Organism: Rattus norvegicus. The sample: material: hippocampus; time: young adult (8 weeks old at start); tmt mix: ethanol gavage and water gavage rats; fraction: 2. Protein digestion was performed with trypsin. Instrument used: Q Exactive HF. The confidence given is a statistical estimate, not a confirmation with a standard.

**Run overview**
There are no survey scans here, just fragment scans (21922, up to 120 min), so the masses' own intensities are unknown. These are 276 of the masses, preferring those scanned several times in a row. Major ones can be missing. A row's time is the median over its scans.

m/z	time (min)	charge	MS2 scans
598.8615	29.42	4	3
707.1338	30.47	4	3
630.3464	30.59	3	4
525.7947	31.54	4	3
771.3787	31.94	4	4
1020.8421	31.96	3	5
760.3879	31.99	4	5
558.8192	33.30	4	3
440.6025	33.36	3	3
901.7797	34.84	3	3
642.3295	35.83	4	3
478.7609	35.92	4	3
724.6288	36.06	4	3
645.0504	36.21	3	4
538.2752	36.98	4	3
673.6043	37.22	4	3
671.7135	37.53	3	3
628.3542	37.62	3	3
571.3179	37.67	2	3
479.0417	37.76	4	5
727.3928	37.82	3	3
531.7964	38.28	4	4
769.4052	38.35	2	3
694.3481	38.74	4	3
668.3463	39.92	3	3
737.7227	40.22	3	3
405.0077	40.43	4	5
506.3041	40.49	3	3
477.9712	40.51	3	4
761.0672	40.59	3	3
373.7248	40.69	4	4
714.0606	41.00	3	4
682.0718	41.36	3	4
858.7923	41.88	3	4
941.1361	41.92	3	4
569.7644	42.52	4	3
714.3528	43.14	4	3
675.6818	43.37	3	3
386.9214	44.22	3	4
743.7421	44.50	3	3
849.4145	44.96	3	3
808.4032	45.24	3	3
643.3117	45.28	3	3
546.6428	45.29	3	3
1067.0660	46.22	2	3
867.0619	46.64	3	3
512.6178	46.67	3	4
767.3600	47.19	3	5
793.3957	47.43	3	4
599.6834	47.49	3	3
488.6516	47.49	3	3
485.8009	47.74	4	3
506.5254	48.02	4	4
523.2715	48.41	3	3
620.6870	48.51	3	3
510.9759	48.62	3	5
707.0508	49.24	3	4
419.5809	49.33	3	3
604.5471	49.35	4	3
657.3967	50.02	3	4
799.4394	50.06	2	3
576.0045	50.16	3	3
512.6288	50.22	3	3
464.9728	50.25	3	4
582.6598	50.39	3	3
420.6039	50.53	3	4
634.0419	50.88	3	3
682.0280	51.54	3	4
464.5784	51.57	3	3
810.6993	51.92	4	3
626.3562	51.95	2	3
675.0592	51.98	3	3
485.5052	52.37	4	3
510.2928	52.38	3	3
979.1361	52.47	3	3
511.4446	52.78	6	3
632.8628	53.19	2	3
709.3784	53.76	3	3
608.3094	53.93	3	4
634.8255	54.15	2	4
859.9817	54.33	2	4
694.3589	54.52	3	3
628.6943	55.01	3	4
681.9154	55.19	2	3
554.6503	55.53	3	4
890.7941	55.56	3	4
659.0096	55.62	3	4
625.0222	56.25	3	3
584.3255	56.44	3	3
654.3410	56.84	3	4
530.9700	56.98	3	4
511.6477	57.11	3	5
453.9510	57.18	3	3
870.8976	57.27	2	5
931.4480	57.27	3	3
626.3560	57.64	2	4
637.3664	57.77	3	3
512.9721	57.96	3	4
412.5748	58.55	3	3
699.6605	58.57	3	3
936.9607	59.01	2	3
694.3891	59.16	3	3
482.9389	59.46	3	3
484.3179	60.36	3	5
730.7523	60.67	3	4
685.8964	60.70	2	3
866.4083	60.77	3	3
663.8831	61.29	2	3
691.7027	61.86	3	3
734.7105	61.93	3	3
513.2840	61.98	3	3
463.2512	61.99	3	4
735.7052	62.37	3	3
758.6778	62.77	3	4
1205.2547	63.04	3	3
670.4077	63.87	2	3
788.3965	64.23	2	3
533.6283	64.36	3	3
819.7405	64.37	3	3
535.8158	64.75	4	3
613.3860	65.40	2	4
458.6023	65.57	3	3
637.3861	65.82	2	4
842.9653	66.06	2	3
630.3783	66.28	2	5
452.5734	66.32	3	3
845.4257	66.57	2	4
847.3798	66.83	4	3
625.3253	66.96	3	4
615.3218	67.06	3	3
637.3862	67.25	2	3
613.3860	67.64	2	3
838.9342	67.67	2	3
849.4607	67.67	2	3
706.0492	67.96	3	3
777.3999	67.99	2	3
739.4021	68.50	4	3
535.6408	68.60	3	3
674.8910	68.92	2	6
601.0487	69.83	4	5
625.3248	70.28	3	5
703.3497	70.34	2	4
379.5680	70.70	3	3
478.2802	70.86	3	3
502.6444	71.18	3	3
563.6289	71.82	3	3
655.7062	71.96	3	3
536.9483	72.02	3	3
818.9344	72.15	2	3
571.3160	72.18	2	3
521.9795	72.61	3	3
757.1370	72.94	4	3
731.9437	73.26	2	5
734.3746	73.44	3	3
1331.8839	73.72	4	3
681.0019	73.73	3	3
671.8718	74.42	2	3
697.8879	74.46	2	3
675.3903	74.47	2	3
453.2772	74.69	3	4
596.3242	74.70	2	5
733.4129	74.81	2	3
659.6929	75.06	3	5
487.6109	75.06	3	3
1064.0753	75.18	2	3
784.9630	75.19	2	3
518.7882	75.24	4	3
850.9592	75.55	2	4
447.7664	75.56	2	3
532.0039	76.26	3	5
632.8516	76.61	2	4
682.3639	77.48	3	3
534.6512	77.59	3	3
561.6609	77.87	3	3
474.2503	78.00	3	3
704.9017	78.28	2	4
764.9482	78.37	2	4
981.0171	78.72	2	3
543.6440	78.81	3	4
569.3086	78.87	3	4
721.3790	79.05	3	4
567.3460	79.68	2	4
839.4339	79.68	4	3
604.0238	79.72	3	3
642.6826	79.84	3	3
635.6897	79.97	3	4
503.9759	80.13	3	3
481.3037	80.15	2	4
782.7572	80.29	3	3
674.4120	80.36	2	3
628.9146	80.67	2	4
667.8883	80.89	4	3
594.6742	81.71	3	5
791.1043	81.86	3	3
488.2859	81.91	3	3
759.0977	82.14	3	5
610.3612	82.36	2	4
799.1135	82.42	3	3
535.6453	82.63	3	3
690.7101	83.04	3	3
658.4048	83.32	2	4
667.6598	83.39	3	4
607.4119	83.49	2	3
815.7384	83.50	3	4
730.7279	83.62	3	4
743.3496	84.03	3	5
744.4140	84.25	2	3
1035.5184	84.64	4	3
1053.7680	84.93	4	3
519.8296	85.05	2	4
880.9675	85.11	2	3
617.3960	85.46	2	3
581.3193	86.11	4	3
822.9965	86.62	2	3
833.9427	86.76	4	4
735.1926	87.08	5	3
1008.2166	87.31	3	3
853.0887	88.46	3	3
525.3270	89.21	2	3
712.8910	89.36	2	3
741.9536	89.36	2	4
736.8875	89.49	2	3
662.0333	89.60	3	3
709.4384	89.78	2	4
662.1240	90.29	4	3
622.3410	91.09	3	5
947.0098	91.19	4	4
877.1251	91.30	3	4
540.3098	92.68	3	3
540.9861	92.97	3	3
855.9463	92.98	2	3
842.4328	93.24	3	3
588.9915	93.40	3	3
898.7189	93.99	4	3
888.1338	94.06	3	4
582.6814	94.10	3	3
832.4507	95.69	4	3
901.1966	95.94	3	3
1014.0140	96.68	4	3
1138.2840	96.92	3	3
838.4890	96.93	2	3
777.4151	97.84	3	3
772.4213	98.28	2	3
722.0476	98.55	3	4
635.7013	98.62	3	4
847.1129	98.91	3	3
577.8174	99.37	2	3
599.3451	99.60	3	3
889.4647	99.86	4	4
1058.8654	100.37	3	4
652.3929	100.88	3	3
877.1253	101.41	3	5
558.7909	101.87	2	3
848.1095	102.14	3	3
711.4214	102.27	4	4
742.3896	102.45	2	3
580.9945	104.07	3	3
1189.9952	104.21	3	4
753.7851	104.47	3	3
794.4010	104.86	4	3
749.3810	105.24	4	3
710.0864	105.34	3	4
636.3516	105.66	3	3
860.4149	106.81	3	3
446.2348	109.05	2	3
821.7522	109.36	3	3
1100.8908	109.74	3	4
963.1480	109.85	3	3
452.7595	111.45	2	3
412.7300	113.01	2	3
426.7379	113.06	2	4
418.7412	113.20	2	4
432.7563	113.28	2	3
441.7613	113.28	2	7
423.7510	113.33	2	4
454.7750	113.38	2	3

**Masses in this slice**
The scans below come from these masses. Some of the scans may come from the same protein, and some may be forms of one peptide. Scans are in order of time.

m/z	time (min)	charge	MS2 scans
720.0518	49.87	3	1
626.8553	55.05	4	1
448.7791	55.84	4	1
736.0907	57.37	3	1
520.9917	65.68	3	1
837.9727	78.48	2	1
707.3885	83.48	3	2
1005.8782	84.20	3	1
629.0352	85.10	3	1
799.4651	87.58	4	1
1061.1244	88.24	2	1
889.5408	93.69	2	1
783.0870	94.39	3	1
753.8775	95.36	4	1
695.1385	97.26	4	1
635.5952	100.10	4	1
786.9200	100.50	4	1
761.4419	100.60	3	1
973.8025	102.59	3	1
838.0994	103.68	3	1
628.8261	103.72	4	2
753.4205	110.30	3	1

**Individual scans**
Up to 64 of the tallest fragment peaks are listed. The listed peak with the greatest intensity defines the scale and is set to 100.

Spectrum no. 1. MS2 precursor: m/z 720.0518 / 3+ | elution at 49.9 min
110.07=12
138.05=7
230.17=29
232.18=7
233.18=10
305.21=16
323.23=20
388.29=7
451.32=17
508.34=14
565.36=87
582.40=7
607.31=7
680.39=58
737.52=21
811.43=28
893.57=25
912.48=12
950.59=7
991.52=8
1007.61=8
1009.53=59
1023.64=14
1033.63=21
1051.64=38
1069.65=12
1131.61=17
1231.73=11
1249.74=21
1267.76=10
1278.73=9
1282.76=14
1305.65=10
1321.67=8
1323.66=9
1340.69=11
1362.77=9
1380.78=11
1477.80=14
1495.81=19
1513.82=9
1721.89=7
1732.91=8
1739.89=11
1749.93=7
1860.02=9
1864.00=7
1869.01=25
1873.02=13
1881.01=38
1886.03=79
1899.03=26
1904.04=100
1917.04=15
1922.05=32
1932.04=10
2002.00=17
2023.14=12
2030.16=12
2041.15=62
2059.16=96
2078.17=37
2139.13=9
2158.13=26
Proposed sequence: [+304.2071]-K[+304.2071]SSGTPT[+79.9663]MN[+0.9840]GGK[+304.2071] - 90%
Protein: Fibroblast growth factor 12 (Fgf12, P61150)
Fragment matches:
- y1, 451.32
- y2, 508.34
- y3, 565.36
- y4, 680.39
- y5, 811.43
- b1, 737.52
- b5, 1069.65
- y7-H3PO4, 991.52
- y11-H3PO4, 1323.66
- b3-H2O, 893.57
- b4-H2O, 950.59
- b5-H2O, 1051.64
- b7-H3PO4, 1249.74
- b8-H3PO4, 1380.78
- b9-H3PO4, 1495.81
- precursor, 2158.13
- cleaved tag, 305.21

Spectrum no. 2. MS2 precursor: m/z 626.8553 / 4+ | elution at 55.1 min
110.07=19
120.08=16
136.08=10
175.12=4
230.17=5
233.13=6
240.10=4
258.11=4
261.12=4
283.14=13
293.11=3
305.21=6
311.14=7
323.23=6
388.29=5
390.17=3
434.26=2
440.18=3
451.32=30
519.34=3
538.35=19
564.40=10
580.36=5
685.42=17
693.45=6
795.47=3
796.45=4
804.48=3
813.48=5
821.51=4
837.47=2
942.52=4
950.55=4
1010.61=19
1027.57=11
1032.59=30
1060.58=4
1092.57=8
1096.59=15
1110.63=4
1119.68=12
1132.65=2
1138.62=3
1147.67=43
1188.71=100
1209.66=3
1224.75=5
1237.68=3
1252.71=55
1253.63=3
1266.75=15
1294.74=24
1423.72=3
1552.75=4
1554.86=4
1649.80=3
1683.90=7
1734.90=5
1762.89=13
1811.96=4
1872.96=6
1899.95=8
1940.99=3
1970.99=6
Proposed sequence: [+304.2071]-SK[+304.2071]GEHFPYEQEIK[+304.2071] - 99%
Protein: Ryanodine receptor 2 (Ryr2, B0LPN4)
Fragment matches:
- y1, 451.32
- y2, 564.40
- y3, 693.45
- y4, 821.51
- y5, 950.55
- b4, 1010.61
- b5, 1147.67
- b6, 1294.74
- b8, 1554.86
- b9, 1683.90
- b10, 1811.96
- b11, 1940.99
- y4-NH3, 804.48
- y6-NH3, 1096.59
- a5, 1119.68
- a6, 1266.75
- precursor++, 1252.71
- int. PYE, 390.17
- imm H, 110.07
- imm F, 120.08
- imm Y, 136.08
- cleaved tag, 305.21

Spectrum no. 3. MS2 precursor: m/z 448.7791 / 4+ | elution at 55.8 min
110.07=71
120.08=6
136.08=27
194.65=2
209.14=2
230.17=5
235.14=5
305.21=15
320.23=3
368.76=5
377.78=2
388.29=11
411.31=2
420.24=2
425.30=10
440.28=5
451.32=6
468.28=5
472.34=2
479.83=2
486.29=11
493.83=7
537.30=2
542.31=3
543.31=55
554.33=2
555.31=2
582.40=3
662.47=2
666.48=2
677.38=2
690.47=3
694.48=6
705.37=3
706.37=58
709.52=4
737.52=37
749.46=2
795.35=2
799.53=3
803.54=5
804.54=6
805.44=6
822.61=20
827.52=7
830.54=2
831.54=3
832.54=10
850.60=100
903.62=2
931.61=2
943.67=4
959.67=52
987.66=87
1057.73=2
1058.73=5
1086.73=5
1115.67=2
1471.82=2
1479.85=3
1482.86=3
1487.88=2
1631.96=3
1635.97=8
Proposed sequence: no confident match

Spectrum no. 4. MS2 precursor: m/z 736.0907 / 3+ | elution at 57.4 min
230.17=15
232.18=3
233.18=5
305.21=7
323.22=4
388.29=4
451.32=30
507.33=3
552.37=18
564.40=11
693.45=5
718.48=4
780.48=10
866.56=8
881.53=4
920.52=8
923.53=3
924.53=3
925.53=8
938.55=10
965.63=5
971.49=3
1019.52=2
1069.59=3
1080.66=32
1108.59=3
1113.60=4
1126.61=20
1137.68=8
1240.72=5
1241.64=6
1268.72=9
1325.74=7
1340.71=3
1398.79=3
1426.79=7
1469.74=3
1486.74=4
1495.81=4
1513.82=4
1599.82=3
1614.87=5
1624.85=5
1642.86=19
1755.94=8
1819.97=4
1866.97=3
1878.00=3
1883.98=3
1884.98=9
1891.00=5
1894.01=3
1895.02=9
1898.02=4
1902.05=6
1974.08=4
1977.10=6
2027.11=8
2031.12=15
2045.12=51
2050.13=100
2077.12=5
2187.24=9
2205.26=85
Proposed sequence: [+304.2071]-K[+304.2071]EVDGMGTSEIK[+304.2071] - 99%
Protein: Ryanodine receptor 2 (Ryr2, B0LPN4)
Fragment matches:
- y1, 451.32
- y2, 564.40
- y3, 693.45
- y4, 780.48
- y5, 881.53
- y6, 938.55
- y7, 1069.59
- y8, 1126.61
- y9, 1241.64
- y10, 1340.71
- y11, 1469.74
- b2, 866.56
- b3, 965.63
- b4, 1080.66
- b5, 1137.68
- b6, 1268.72
- b7, 1325.74
- b8, 1426.79
- b9, 1513.82
- b10, 1642.86
- b11, 1755.94
- y8-H2O, 1108.59
- b9-H2O, 1495.81
- b10-H2O, 1624.85
- a6, 1240.72
- a8, 1398.79
- a10, 1614.87
- cleaved tag, 305.21

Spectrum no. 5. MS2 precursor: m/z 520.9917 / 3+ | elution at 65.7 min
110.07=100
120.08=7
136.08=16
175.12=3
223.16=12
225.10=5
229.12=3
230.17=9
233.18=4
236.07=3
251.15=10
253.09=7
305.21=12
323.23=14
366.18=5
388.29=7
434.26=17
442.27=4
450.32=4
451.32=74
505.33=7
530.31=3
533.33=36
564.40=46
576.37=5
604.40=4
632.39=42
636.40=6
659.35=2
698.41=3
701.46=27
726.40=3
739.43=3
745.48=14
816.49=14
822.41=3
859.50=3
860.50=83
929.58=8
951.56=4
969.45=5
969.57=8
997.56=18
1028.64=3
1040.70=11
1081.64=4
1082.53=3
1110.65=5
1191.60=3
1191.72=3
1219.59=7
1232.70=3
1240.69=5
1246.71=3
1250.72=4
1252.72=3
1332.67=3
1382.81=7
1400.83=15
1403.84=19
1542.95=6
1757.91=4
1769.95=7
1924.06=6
Proposed sequence: [+304.2071]-EVVLDHLK[+304.2071] - 99%
Protein: Helicase-like transcription factor (Hltf, A0A8I6AF43)
Fragment matches:
- y1, 451.32
- y2, 564.40
- y3, 701.46
- y4, 816.49
- y5, 929.58
- y6, 1028.64
- b1, 434.26
- b2, 533.33
- b3, 632.39
- b4, 745.48
- b5, 860.50
- b6, 997.56
- b7, 1110.65
- a2, 505.33
- a3, 604.40
- a6, 969.57
- int. HL-CO, 223.16
- int. DH-CO, 225.10
- int. LD, 229.12
- int. HL, 251.15
- int. DH, 253.09
- int. LDH, 366.18
- imm H, 110.07
- cleaved tag, 305.21

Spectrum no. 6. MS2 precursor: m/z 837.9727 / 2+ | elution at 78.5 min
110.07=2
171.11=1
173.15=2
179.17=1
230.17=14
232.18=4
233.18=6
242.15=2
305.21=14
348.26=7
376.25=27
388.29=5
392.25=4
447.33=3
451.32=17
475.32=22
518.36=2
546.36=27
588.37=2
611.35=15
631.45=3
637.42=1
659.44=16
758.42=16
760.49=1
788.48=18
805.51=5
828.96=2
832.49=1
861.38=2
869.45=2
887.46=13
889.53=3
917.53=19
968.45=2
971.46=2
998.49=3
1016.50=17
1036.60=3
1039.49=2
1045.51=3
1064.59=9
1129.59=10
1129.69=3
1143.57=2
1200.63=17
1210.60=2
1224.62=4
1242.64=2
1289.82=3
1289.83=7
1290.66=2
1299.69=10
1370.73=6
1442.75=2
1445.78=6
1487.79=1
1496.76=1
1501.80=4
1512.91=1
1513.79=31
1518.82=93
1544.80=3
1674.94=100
Proposed sequence: [+304.2071]-AVAIEEFC[+57.0215]K[+304.2071] - 99%
Protein: Palmitoyl-protein thioesterase ABHD10, mitochondrial (Abhd10, Q5I0K5)
Fragment matches:
- y1, 451.32
- y2, 611.35
- y3, 758.42
- y4, 887.46
- y5, 1016.50
- y6, 1129.59
- y7, 1200.63
- y8, 1299.69
- b1, 376.25
- b2, 475.32
- b3, 546.36
- b4, 659.44
- b5, 788.48
- b6, 917.53
- b7, 1064.59
- b8, 1224.62
- y4-H2O, 869.45
- y5-H2O, 998.49
- a1, 348.26
- a2, 447.33
- a3, 518.36
- a4, 631.45
- a5, 760.49
- a6, 889.53
- a7, 1036.60
- precursor-H2O++, 828.96
- precursor, 1674.94
- int. VA, 171.11
- cleaved tag, 305.21

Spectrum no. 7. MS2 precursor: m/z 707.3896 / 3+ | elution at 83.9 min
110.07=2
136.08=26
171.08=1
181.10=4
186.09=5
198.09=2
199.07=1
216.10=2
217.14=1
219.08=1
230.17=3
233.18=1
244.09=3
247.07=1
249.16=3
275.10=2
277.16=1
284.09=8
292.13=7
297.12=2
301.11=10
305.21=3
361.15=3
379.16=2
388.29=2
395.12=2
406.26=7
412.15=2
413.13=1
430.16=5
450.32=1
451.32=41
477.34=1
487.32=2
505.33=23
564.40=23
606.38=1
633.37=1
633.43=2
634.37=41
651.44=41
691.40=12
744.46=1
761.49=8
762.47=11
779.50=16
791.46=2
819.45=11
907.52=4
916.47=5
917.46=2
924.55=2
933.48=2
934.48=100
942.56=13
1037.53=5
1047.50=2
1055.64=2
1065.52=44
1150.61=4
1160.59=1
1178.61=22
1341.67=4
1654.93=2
Proposed sequence: [+304.2071]-TVEGQDMLYQSLK[+304.2071] - 99%
Protein: AP-1 complex subunit beta-1 (Ap1b1, P52303)
Fragment matches:
- y1, 451.32
- y2, 564.40
- y3, 651.44
- y4, 779.50
- y5, 942.56
- y6, 1055.64
- b1, 406.26
- b2, 505.33
- b3, 634.37
- b4, 691.40
- b5, 819.45
- b6, 934.48
- b7, 1065.52
- b8, 1178.61
- b9, 1341.67
- y3-H2O, 633.43
- y4-H2O, 761.49
- y4-NH3, 762.47
- y5-H2O, 924.55
- b2-H2O, 487.32
- b6-H2O, 916.47
- b6-NH3, 917.46
- b8-H2O, 1160.59
- a2, 477.34
- a3, 606.38
- a5, 791.46
- a7, 1037.53
- a8, 1150.61
- int. GQ, 186.09
- int. QS-H2O, 198.09
- int. QS, 216.10
- int. DM-CO, 219.08
- int. QD, 244.09
- int. DM, 247.07
- int. LY-CO, 249.16
- int. LY, 277.16
- int. YQ, 292.13
- int. GQD, 301.11
- int. YQS-H2O, 361.15
- int. YQS, 379.16
- int. EGQD, 430.16
- imm Y, 136.08
- cleaved tag, 305.21

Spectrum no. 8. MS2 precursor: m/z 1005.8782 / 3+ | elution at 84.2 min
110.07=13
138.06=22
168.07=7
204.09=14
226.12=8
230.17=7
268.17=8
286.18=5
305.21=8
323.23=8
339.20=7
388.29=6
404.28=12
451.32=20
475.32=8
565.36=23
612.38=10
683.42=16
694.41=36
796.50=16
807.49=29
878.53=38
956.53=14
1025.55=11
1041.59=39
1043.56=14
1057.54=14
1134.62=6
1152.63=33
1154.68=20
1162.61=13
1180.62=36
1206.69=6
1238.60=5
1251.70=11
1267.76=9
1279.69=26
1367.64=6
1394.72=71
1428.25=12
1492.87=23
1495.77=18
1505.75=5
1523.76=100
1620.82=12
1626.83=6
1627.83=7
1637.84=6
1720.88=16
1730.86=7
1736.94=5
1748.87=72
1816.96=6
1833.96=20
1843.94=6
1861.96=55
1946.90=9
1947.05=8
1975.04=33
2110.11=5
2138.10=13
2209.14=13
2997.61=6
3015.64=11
Proposed sequence: [+304.2071]-VAHALC[+57.0215]SHVDEPQLLYAIENK[+304.2071] - 99%
Protein: Ryanodine receptor 2 (Ryr2, B0LPN4)
Fragment matches:
- y1, 451.32
- y2, 565.36
- y3, 694.41
- y4, 807.49
- y5, 878.53
- y6, 1041.59
- y7, 1154.68
- y8, 1267.76
- y10, 1492.87
- y12, 1736.94
- b1, 404.28
- b2, 475.32
- b3, 612.38
- b4, 683.42
- b5, 796.50
- b6, 956.53
- b7, 1043.56
- b8, 1180.62
- b9, 1279.69
- b10, 1394.72
- b11, 1523.76
- b12, 1620.82
- b13, 1748.87
- b14, 1861.96
- b15, 1975.04
- b16, 2138.10
- b17, 2209.14
- b7-H2O, 1025.55
- b8-H2O, 1162.61
- b11-H2O, 1505.75
- b13-H2O, 1730.86
- b14-H2O, 1843.94
- a8, 1152.63
- a9, 1251.70
- a11, 1495.77
- a13, 1720.88
- a14, 1833.96
- a15, 1947.05
- a16, 2110.11
- precursor, 3015.64
- int. PQ, 226.12
- int. PQL, 339.20
- imm H, 110.07
- cleaved tag, 305.21

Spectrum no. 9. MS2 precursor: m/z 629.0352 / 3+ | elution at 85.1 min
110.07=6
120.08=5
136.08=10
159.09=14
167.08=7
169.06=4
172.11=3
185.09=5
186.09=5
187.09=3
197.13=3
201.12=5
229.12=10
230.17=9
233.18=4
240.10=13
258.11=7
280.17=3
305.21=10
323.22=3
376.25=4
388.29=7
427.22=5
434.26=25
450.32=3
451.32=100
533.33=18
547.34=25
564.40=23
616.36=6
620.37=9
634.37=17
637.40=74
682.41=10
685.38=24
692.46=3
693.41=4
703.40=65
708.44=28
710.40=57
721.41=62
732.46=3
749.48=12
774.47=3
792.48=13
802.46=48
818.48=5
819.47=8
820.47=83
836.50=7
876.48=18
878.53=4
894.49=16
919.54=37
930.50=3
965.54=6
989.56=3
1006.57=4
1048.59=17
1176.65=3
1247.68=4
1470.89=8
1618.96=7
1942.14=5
Proposed sequence: [+304.2071]-ELYPSLEGQLK[+304.2071] - 99%
Protein: UDP-glucose:glycoprotein glucosyltransferase 1 (Uggt1, Q9JLA3)
Fragment matches:
- y1, 451.32
- y2, 564.40
- y3, 692.46
- y4, 749.48
- y5, 878.53
- b1, 434.26
- b2, 547.34
- b3, 710.40
- b5, 894.49
- y4-NH3, 732.46
- b5-H2O, 876.48
- b6-H2O, 989.56
- a3, 682.41
- int. PSLE, 427.22
- imm Y, 136.08
- cleaved tag, 305.21
Probably mixed in: [+304.2071]-EVTSVVEQAWK[+304.2071] (3+), giving b2 533.33, b3 634.37, y2 637.40, y3 708.44, b4 721.41, b5 820.47, y4 836.50, b6 919.54, y5 965.54, b7 1048.59, b8 1176.65, b9 1247.68

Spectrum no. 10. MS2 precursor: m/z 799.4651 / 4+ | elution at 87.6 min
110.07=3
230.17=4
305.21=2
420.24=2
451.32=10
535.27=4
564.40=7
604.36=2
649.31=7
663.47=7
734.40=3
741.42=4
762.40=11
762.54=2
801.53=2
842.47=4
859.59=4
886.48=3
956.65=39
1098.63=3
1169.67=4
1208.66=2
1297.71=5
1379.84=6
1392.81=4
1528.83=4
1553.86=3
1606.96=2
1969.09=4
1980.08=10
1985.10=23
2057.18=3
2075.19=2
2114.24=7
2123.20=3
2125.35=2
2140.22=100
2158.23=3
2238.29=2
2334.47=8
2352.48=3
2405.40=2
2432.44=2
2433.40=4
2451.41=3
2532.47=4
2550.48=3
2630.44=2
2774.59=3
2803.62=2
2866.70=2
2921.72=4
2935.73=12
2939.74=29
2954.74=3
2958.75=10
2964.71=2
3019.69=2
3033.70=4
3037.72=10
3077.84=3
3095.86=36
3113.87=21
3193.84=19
Proposed sequence: [+304.2071]-DDNLPLTEAVRPK[+304.2071]T[+79.9663]PPVVIK[+304.2071] - 95%
Protein: Synapse-associated protein 1 (Syap1, A6K2N4)
Fragment matches:
- y1, 451.32
- y2, 564.40
- y3, 663.47
- y4, 762.54
- y5, 859.59
- y6, 956.65
- b1, 420.24
- b2, 535.27
- b3, 649.31
- b4, 762.40
- b11, 1528.83
- y14-H3PO4, 2125.35
- b15-H3PO4, 2238.29
- a4, 734.40
- cleaved tag, 305.21

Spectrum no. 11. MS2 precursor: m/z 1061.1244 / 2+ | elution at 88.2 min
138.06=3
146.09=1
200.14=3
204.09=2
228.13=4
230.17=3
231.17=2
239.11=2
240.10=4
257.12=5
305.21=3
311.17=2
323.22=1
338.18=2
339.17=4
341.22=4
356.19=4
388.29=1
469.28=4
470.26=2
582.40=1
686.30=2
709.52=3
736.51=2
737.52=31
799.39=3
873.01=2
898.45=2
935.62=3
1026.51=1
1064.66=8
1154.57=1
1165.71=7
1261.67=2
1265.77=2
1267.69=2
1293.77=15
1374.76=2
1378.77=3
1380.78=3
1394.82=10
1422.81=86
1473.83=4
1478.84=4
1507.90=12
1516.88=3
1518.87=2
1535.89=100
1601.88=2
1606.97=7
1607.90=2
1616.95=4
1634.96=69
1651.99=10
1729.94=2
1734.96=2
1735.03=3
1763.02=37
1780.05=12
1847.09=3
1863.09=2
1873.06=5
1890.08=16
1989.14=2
Proposed sequence: [+304.2071]-K[+304.2071]PTETQELVQQVL - 99%
Protein: AP-1 complex subunit beta-1 (Ap1b1, P52303)
Fragment matches:
- y2, 231.17
- b1, 737.52
- b3, 935.62
- b4, 1064.66
- b5, 1165.71
- b6, 1293.77
- b7, 1422.81
- b8, 1535.89
- b9, 1634.96
- b10, 1763.02
- y3-H2O, 341.22
- y4-H2O, 469.28
- y4-NH3, 470.26
- b8-NH3, 1518.87
- b9-H2O, 1616.95
- b10-H2O++, 873.01
- b11-H2O, 1873.06
- a1, 709.52
- a6, 1265.77
- a7, 1394.82
- a8, 1507.90
- a9, 1606.97
- a10, 1735.03
- int. VQ-CO, 200.14
- int. VQ, 228.13
- int. QQ, 257.12
- int. VQQ, 356.19
- int. PTETQE, 686.30
- cleaved tag, 305.21

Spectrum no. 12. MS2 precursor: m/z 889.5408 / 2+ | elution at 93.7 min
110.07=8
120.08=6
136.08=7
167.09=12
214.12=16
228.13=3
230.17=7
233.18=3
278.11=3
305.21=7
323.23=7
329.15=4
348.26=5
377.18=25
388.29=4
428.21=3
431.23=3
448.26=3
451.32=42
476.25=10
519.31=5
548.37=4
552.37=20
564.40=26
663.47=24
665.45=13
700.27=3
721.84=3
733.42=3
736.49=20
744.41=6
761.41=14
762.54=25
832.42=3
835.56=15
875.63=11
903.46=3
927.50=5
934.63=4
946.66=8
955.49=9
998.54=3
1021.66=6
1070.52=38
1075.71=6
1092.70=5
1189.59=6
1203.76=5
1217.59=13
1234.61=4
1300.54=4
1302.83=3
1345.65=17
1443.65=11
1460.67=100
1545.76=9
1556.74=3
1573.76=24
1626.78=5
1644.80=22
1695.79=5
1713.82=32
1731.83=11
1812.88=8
Proposed sequence: VNYVVQEAIVVIK[+304.2071] - 99%
Protein: AP-1 complex subunit beta-1 (Ap1b1, P52303)
Fragment matches:
- y1, 451.32
- y2, 564.40
- y3, 663.47
- y4, 762.54
- y5, 875.63
- y6, 946.66
- y7, 1075.71
- y8, 1203.76
- y9, 1302.83
- b2, 214.12
- b3, 377.18
- b4, 476.25
- b7, 832.42
- b8, 903.46
- b9-H2O, 998.54
- a4, 448.26
- int. QEA, 329.15
- int. VQEA, 428.21
- imm Y, 136.08
- cleaved tag, 305.21

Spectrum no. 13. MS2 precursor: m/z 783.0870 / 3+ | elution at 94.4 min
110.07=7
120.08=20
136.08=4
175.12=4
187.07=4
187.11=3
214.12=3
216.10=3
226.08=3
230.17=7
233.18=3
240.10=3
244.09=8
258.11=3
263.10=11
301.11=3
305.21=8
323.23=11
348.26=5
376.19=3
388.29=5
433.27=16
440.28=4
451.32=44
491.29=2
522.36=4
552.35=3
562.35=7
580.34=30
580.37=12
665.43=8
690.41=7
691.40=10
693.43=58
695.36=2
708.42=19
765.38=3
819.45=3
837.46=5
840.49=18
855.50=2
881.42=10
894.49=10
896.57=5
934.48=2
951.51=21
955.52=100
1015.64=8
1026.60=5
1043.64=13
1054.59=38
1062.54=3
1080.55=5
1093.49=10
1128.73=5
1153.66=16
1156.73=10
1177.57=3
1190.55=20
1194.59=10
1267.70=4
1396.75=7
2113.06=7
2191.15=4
Proposed sequence: [+304.2071]-QFIFDVVNEGGEQEK[+304.2071] - 99%
Protein: a variant or close relative of Ryanodine receptor 2 (Ryr2, B0LPN4)
Fragment matches:
- y1, 451.32
- y2, 580.37
- y3, 708.42
- y4, 837.46
- y5, 894.49
- y6, 951.51
- y7, 1080.55
- y8, 1194.59
- b1, 433.27
- b2, 580.34
- b3, 693.43
- b4, 840.49
- b5, 955.52
- b6, 1054.59
- b7, 1153.66
- b8, 1267.70
- b9, 1396.75
- y2-H2O, 562.35
- y3-H2O, 690.41
- y3-NH3, 691.40
- y4-H2O, 819.45
- y6-NH3, 934.48
- y7-H2O, 1062.54
- y8-NH3, 1177.57
- a2, 552.35
- a3, 665.43
- a6, 1026.60
- int. EG, 187.07
- int. VN, 214.12
- int. NE-CO, 216.10
- int. NE-H2O, 226.08
- int. EQ-H2O, 240.10
- int. NE, 244.09
- int. EQ, 258.11
- int. FD, 263.10
- int. NEG, 301.11
- int. IFD, 376.19
- imm F, 120.08
- cleaved tag, 305.21

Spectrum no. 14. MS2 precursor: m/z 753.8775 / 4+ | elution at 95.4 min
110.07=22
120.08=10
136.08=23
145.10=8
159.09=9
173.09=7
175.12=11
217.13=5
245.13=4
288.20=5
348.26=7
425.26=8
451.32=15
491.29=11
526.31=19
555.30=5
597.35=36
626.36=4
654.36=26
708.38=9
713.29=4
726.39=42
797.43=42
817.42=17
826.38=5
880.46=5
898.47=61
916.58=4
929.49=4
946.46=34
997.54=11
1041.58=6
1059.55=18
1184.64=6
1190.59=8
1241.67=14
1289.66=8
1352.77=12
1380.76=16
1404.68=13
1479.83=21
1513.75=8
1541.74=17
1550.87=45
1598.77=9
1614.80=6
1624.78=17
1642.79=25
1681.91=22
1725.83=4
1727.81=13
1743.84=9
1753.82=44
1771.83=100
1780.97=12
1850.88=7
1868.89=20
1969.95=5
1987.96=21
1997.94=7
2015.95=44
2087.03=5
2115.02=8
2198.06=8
Proposed sequence: [+304.2071]-WYYELMVDHTEPFVTAEATHLR - 99%
Protein: Ryanodine receptor 2 (Ryr2, B0LPN4)
Fragment matches:
- y1, 175.12
- y2, 288.20
- y3, 425.26
- y4, 526.31
- y5, 597.35
- y6, 726.39
- y7, 797.43
- y8, 898.47
- y9, 997.54
- y11, 1241.67
- b1, 491.29
- b2, 654.36
- b3, 817.42
- b4, 946.46
- b5, 1059.55
- b6, 1190.59
- b7, 1289.66
- b8, 1404.68
- b9, 1541.74
- b10, 1642.79
- b11, 1771.83
- b12, 1868.89
- b13, 2015.95
- b14, 2115.02
- y6-H2O, 708.38
- y8-H2O, 880.46
- b10-H2O, 1624.78
- b11-H2O, 1753.82
- b12-H2O, 1850.88
- b13-H2O, 1997.94
- b15-H2O, 2198.06
- a2, 626.36
- a9, 1513.75
- a10, 1614.80
- a11, 1743.84
- a13, 1987.96
- a14, 2087.03
- int. TA-CO, 145.10
- int. TA, 173.09
- int. PF-CO, 217.13
- int. PF, 245.13
- imm H, 110.07
- imm F, 120.08
- imm Y, 136.08
- imm W, 159.09

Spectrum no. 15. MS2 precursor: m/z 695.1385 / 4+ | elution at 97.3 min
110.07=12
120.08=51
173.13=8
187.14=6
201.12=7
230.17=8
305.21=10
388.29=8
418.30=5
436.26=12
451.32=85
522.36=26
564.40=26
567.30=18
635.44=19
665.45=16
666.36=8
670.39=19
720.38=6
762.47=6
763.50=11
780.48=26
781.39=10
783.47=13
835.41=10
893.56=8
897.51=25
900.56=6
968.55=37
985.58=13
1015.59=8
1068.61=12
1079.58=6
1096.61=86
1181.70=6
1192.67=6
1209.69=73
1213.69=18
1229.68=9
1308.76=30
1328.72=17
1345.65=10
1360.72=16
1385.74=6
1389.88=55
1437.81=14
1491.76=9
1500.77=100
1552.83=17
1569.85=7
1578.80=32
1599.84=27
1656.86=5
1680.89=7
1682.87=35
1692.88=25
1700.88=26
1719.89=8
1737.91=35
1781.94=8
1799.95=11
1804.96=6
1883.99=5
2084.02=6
Proposed sequence: [+304.2071]-LHDINAQLVEDQGFLDTLK[+304.2071] - 99%
Protein: AP-1 complex subunit beta-1 (Ap1b1, P52303)
Fragment matches:
- y1, 451.32
- y2, 564.40
- y3, 665.45
- y4, 780.48
- y5, 893.56
- b1, 418.30
- b3, 670.39
- b4, 783.47
- b5, 897.51
- b6, 968.55
- b7, 1096.61
- b8, 1209.69
- b9, 1308.76
- b10, 1437.81
- b11, 1552.83
- b12, 1680.89
- b13, 1737.91
- y4-H2O, 762.47
- b7-NH3, 1079.58
- b8-NH3, 1192.67
- b13-H2O, 1719.89
- a7, 1068.61
- a8, 1181.70
- imm H, 110.07
- imm F, 120.08
- cleaved tag, 305.21

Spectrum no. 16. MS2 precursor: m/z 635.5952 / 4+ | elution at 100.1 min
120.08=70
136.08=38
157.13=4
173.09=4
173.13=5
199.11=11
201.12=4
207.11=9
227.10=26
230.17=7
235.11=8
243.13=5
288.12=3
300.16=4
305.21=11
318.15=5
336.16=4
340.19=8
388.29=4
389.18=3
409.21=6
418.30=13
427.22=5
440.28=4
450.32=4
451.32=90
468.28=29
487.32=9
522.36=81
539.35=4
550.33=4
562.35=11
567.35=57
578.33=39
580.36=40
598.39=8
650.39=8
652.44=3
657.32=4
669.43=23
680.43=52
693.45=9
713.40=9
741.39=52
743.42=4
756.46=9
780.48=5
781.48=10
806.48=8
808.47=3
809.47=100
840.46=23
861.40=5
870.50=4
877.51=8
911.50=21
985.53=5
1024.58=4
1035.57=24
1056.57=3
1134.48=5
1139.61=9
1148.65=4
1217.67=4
Proposed sequence: [+304.2071]-YVLEPEISFTADNSFAK[+304.2071] - 99%
Protein: UDP-glucose:glycoprotein glucosyltransferase 1 (Uggt1, Q9JLA3)
Fragment matches:
- y1, 451.32
- y2, 522.36
- y3, 669.43
- y4, 756.46
- y5, 870.50
- y6, 985.53
- y7, 1056.57
- b1, 468.28
- b2, 567.35
- b3, 680.43
- b4, 809.47
- b6, 1035.57
- b7, 1148.65
- y8-H2O, 1139.61
- b8-H2O, 1217.67
- a1, 440.28
- a2, 539.35
- a3, 652.44
- a4, 781.48
- int. TA, 173.09
- int. IS-CO, 173.13
- int. EP-CO, 199.11
- int. IS, 201.12
- int. SF-CO, 207.11
- int. EP, 227.10
- int. SF, 235.11
- int. LE, 243.13
- int. TAD, 288.12
- int. SFT-H2O, 318.15
- int. SFT, 336.16
- int. LEP, 340.19
- int. PEIS, 427.22
- imm F, 120.08
- imm Y, 136.08
- cleaved tag, 305.21

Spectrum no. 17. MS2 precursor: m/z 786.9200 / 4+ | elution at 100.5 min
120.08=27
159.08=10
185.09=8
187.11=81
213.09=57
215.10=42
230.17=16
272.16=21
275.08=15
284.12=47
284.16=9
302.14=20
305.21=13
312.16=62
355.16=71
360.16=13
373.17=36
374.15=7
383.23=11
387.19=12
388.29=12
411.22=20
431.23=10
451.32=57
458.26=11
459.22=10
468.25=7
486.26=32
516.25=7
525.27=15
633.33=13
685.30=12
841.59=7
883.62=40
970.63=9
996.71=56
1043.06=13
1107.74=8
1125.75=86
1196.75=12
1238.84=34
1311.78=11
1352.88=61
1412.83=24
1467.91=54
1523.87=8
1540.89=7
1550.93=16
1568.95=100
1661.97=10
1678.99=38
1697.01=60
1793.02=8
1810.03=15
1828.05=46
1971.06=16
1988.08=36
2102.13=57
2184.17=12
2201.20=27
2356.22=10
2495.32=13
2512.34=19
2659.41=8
Proposed sequence: DVSALFPDVVNC[+57.0215]MQTDNLELK[+304.2071]K[+304.2071] - 99%
Protein: AP-1 complex subunit beta-1 (Ap1b1, P52303)
Fragment matches:
- y1, 451.32
- y2, 883.62
- y3, 996.71
- y4, 1125.75
- y5, 1238.84
- y6, 1352.88
- y7, 1467.91
- y8, 1568.95
- y9, 1697.01
- y10, 1828.05
- y11, 1988.08
- y12, 2102.13
- y13, 2201.20
- y16, 2512.34
- y17, 2659.41
- b2, 215.10
- b3, 302.14
- b4, 373.17
- b5, 486.26
- b6, 633.33
- y4-H2O, 1107.74
- y8-H2O, 1550.93
- y9-H2O, 1678.99
- y10-H2O, 1810.03
- y11-NH3, 1971.06
- y12-NH3++, 1043.06
- y13-NH3, 2184.17
- y16-NH3, 2495.32
- b3-H2O, 284.12
- b4-H2O, 355.16
- b5-H2O, 468.25
- a2, 187.11
- a5, 458.26
- int. SA, 159.08
- int. PD-CO, 185.09
- int. PD, 213.09
- int. SAL, 272.16
- int. NC[+57.0215], 275.08
- int. PDV, 312.16
- int. FPD, 360.16
- int. VNC[+57.0215], 374.15
- int. PDVV, 411.22
- int. FPDV, 459.22
- int. PDVVN, 525.27
- int. PDVVNC[+57.0215], 685.30
- imm F, 120.08
- cleaved tag, 305.21

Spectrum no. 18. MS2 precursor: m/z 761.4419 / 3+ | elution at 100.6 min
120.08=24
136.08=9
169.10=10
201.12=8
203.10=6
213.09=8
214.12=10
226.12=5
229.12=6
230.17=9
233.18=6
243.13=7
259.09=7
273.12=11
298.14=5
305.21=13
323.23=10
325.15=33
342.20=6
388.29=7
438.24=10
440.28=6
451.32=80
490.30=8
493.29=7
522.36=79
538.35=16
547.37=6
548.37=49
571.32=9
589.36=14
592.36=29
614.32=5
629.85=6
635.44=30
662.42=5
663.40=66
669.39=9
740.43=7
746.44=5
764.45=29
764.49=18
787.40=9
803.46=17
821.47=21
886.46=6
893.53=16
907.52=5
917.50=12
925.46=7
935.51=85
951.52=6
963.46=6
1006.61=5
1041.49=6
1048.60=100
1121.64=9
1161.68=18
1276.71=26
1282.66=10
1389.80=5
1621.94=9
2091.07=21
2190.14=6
Proposed sequence: [+304.2071]-TSVATGNLLDLEELAK[+304.2071] - 99%
Protein: Low density lipoprotein receptor adapter protein 1 (Ldlrap1, D3ZAR1)
Fragment matches:
- y1, 451.32
- y2, 522.36
- y3, 635.44
- y4, 764.49
- y5, 893.53
- y6, 1006.61
- y7, 1121.64
- b2, 493.29
- b3, 592.36
- b4, 663.40
- b5, 764.45
- b6, 821.47
- b7, 935.51
- b8, 1048.60
- b9, 1161.68
- b10, 1276.71
- b11, 1389.80
- b5-H2O, 746.44
- b6-H2O, 803.46
- b7-H2O, 917.50
- a7, 907.52
- int. LD-CO, 201.12
- int. LD, 229.12
- int. LE, 243.13
- int. EE, 259.09
- int. TGN, 273.12
- int. LLD, 342.20
- cleaved tag, 305.21

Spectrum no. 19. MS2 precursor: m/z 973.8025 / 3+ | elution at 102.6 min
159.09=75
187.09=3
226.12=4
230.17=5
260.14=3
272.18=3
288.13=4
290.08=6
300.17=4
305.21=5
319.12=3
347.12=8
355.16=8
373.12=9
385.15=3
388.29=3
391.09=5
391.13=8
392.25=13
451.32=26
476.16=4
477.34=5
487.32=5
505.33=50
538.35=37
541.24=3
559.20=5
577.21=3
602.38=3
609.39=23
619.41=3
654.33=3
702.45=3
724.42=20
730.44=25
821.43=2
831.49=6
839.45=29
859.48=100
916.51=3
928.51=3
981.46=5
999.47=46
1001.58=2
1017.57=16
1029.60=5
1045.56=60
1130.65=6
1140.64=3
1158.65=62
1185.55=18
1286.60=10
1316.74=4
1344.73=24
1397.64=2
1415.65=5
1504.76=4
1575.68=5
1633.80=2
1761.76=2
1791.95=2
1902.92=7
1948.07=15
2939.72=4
Proposed sequence: [+304.2071]-SLPQEWLWC[+57.0215]ETWC[+57.0215]DDASK[+304.2071] - 99%
Protein: UDP-glucose:glycoprotein glucosyltransferase 1 (Uggt1, Q9JLA3)
Fragment matches:
- y1, 451.32
- y2, 538.35
- y3, 609.39
- y4, 724.42
- y5, 839.45
- y6, 999.47
- y7, 1185.55
- y8, 1286.60
- y9, 1415.65
- y10, 1575.68
- y11, 1761.76
- b1, 392.25
- b2, 505.33
- b3, 602.38
- b4, 730.44
- b5, 859.48
- b6, 1045.56
- b7, 1158.65
- b8, 1344.73
- b9, 1504.76
- b10, 1633.80
- y5-H2O, 821.43
- y6-H2O, 981.46
- y9-H2O, 1397.64
- b2-H2O, 487.32
- b7-H2O, 1140.64
- b12-H2O, 1902.92
- a2, 477.34
- a4, 702.45
- a5, 831.49
- a6, 1017.57
- a7, 1130.65
- a8, 1316.74
- int. PQ, 226.12
- int. TW-CO, 260.14
- int. WL-CO, 272.18
- int. TW, 288.13
- int. C[+57.0215]E, 290.08
- int. WL, 300.17
- int. WC[+57.0215]-CO, 319.12
- int. WC[+57.0215], 347.12
- int. PQE, 355.16
- int. C[+57.0215]ET-H2O, 373.12
- int. C[+57.0215]DD, 391.09
- int. C[+57.0215]ET, 391.13
- int. WC[+57.0215]E, 476.16
- int. PQEW, 541.24
- int. WC[+57.0215]ET, 577.21
- int. PQEWL, 654.33
- imm W, 159.09
- cleaved tag, 305.21

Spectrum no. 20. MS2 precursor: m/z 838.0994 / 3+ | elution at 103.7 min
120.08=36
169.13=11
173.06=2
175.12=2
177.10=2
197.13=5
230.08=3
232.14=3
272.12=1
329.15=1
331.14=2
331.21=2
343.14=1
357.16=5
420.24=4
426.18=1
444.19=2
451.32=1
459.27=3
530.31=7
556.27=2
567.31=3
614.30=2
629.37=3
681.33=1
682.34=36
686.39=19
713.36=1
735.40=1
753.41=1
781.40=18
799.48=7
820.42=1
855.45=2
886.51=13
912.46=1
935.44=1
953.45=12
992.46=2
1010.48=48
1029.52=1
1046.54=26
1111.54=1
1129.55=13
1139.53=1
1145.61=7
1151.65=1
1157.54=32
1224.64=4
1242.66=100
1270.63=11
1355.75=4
Proposed sequence: [+304.2071]-DFDVGDGFIPVC[+57.0215]SLGVAQVGR - 99%
Protein: Ryanodine receptor 2 (Ryr2, B0LPN4)
Fragment matches:
- y1, 175.12
- y2, 232.14
- y3, 331.21
- y4, 459.27
- y5, 530.31
- y6, 629.37
- y7, 686.39
- y8, 799.48
- y9, 886.51
- y10, 1046.54
- y11, 1145.61
- y12, 1242.66
- y13, 1355.75
- b1, 420.24
- b2, 567.31
- b3, 682.34
- b4, 781.40
- b6, 953.45
- b7, 1010.48
- b8, 1157.54
- b9, 1270.63
- y10-NH3, 1029.52
- y12-H2O, 1224.64
- b5-H2O, 820.42
- b6-H2O, 935.44
- b7-H2O, 992.46
- b8-H2O, 1139.53
- a4, 753.41
- a8, 1129.55
- int. PV-CO, 169.13
- int. GD, 173.06
- int. PV, 197.13
- int. GDG, 230.08
- int. DVG, 272.12
- int. VGDG, 329.15
- int. PVC[+57.0215], 357.16
- int. PVC[+57.0215]S, 444.19
- int. PVC[+57.0215]SLG, 614.30
- imm F, 120.08

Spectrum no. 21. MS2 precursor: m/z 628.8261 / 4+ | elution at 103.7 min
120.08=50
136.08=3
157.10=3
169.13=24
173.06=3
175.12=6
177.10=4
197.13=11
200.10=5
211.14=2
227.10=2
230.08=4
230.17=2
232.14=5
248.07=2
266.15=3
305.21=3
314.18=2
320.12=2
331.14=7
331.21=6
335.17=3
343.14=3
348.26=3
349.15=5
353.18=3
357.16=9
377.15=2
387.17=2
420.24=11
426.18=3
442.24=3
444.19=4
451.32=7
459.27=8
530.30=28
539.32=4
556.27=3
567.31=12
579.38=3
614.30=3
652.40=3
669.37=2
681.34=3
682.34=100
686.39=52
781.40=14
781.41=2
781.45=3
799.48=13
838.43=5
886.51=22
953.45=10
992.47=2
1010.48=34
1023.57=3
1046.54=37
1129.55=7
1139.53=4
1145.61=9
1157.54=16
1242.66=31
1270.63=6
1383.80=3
Same neutral mass as scan 20, at another charge and at about the same time. The peaks in common include that scan's y4, y5, y7, y8, y9, y10, y11 and y12.
Proposed sequence: [+304.2071]-DFDVGDGFIPVC[+57.0215]SLGVAQVGR - 99%
Protein: Ryanodine receptor 2 (Ryr2, B0LPN4)
Fragment matches:
- y1, 175.12
- y2, 232.14
- y3, 331.21
- y4, 459.27
- y5, 530.30
- y7, 686.39
- y8, 799.48
- y9, 886.51
- y10, 1046.54
- y11, 1145.61
- y12, 1242.66
- b1, 420.24
- b2, 567.31
- b3, 682.34
- b4, 781.41
- b5, 838.43
- b6, 953.45
- b7, 1010.48
- b8, 1157.54
- b9, 1270.63
- y3-NH3, 314.18
- y4-NH3, 442.24
- y7-NH3, 669.37
- b7-H2O, 992.47
- b8-H2O, 1139.53
- a2, 539.32
- a8, 1129.55
- int. VG, 157.10
- int. PV-CO, 169.13
- int. GD, 173.06
- int. PV, 197.13
- int. AQ, 200.10
- int. IP, 211.14
- int. GDG, 230.08
- int. C[+57.0215]S, 248.07
- int. DGF, 320.12
- int. PVC[+57.0215], 357.16
- int. GDGF, 377.15
- int. PVC[+57.0215]S, 444.19
- int. PVC[+57.0215]SLG, 614.30
- imm F, 120.08
- cleaved tag, 305.21

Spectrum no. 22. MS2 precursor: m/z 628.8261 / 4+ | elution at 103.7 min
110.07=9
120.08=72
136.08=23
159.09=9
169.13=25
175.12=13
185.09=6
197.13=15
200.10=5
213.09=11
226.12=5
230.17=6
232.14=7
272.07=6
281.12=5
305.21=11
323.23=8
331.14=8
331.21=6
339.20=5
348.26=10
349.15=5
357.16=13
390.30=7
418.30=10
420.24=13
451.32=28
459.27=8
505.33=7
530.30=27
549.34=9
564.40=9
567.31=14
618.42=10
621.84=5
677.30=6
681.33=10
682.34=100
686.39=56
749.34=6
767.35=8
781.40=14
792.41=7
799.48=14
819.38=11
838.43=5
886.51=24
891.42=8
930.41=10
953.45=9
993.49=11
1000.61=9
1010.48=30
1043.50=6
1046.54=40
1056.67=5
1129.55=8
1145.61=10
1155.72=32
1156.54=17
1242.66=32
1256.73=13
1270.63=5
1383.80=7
Same precursor as scan 21 and at about the same time. The peaks in common include scan 21's y4, y5, y7, y8, y9, y10, y11 and y12.
Proposed sequence: [+304.2071]-DFDVGDGFIPVC[+57.0215]SLGVAQVGR - 99%
Protein: Ryanodine receptor 2 (Ryr2, B0LPN4)
Fragment matches:
- y1, 175.12
- y2, 232.14
- y3, 331.21
- y4, 459.27
- y5, 530.30
- y7, 686.39
- y8, 799.48
- y9, 886.51
- y10, 1046.54
- y11, 1145.61
- y12, 1242.66
- y12++, 621.84
- b1, 420.24
- b2, 567.31
- b3, 682.34
- b4, 781.40
- b5, 838.43
- b6, 953.45
- b7, 1010.48
- b9, 1270.63
- int. PV-CO, 169.13
- int. PV, 197.13
- int. AQ, 200.10
- int. PVC[+57.0215], 357.16
- imm F, 120.08
- cleaved tag, 305.21

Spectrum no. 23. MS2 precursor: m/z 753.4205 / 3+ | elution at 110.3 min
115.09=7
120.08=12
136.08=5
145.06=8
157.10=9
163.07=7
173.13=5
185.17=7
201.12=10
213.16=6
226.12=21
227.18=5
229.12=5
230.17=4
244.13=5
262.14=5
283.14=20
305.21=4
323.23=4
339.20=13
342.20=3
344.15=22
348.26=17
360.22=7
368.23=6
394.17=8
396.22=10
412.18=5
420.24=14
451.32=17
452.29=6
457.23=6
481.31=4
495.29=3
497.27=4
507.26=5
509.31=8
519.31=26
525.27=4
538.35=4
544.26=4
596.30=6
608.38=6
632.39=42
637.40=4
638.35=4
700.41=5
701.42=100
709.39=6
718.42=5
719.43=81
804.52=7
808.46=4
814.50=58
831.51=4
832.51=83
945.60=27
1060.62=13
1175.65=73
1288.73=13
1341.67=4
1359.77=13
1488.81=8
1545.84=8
Proposed sequence: [+304.2071]-DVLSILDDIAEGPQILVGS - 99%
Protein: Palmitoyl-protein thioesterase ABHD10, mitochondrial (Abhd10, Q5I0K5)
Fragment matches:
- y2, 163.07
- y3, 262.14
- b1, 420.24
- b2, 519.31
- b3, 632.39
- b4, 719.43
- b5, 832.51
- b6, 945.60
- b7, 1060.62
- b8, 1175.65
- b9, 1288.73
- b10, 1359.77
- b11, 1488.81
- b12, 1545.84
- y2-H2O, 145.06
- y3-H2O, 244.13
- b4-H2O, 701.42
- b5-H2O, 814.50
- a5, 804.52
- int. VG, 157.10
- int. LS-CO, 173.13
- int. VL-CO, 185.17
- int. LS, 201.12
- int. VL, 213.16
- int. PQ, 226.12
- int. IL, 227.18
- int. LD, 229.12
- int. GPQ, 283.14
- int. PQI, 339.20
- int. ILD, 342.20
- int. LDD, 344.15
- int. GPQI, 396.22
- int. EGPQ, 412.18
- int. PQIL, 452.29
- int. ILDD, 457.23
- int. PQILVG, 608.38
- cleaved tag, 305.21

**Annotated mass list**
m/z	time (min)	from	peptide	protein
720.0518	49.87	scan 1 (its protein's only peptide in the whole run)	[+304.2071]-K[+304.2071]SSGTPT[+79.9663]MN[+0.9840]GGK[+304.2071]	Fgf12 (rests on one peptide)
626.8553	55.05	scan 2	[+304.2071]-SK[+304.2071]GEHFPYEQEIK[+304.2071]	Ryr2
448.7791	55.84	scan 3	unassigned	-
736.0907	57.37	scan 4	[+304.2071]-K[+304.2071]EVDGMGTSEIK[+304.2071]	Ryr2
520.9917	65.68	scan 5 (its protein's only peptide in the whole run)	[+304.2071]-EVVLDHLK[+304.2071]	Hltf (rests on one peptide)
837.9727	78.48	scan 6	[+304.2071]-AVAIEEFC[+57.0215]K[+304.2071]	Abhd10
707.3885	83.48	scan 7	[+304.2071]-TVEGQDMLYQSLK[+304.2071]	Ap1b1
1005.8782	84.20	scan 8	[+304.2071]-VAHALC[+57.0215]SHVDEPQLLYAIENK[+304.2071]	Ryr2
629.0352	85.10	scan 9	[+304.2071]-ELYPSLEGQLK[+304.2071]	Uggt1
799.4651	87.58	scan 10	[+304.2071]-DDNLPLTEAVRPK[+304.2071]T[+79.9663]PPVVIK[+304.2071]	Syap1
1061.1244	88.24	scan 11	[+304.2071]-K[+304.2071]PTETQELVQQVL	Ap1b1
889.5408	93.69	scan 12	VNYVVQEAIVVIK[+304.2071]	Ap1b1
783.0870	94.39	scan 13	[+304.2071]-QFIFDVVNEGGEQEK[+304.2071]	a variant or close relative of Ryr2
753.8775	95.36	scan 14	[+304.2071]-WYYELMVDHTEPFVTAEATHLR	Ryr2
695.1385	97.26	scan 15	[+304.2071]-LHDINAQLVEDQGFLDTLK[+304.2071]	Ap1b1
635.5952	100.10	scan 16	[+304.2071]-YVLEPEISFTADNSFAK[+304.2071]	Uggt1
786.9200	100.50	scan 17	DVSALFPDVVNC[+57.0215]MQTDNLELK[+304.2071]K[+304.2071]	Ap1b1
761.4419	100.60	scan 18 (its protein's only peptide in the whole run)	[+304.2071]-TSVATGNLLDLEELAK[+304.2071]	Ldlrap1 (rests on one peptide)
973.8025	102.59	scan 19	[+304.2071]-SLPQEWLWC[+57.0215]ETWC[+57.0215]DDASK[+304.2071]	Uggt1
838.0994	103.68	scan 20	[+304.2071]-DFDVGDGFIPVC[+57.0215]SLGVAQVGR	Ryr2
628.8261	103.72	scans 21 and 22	[+304.2071]-DFDVGDGFIPVC[+57.0215]SLGVAQVGR	Ryr2
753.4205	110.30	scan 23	[+304.2071]-DVLSILDDIAEGPQILVGS	Abhd10

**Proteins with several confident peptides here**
- Scans 2, 4, 8, 13, 14, 20, 21 and 22: 6 peptides of Ryanodine receptor 2 (Ryr2, B0LPN4) or of its close relatives.
- Scans 6 and 23: 2 peptides of Palmitoyl-protein thioesterase ABHD10, mitochondrial (Abhd10, Q5I0K5). These scans cover residues 84-92 and 124-142 of its 297 residues.
- Scans 7, 11, 12, 15 and 17: 5 peptides of AP-1 complex subunit beta-1 (Ap1b1, P52303). These scans cover residues 46-67, 148-166, 403-415, 495-507 and 892-904 of its 949 residues.
- Scans 9, 16 and 19: 3 peptides of UDP-glucose:glycoprotein glucosyltransferase 1 (Uggt1, Q9JLA3). These scans cover residues 292-302, 1039-1055 and 1467-1484 of its 1551 residues.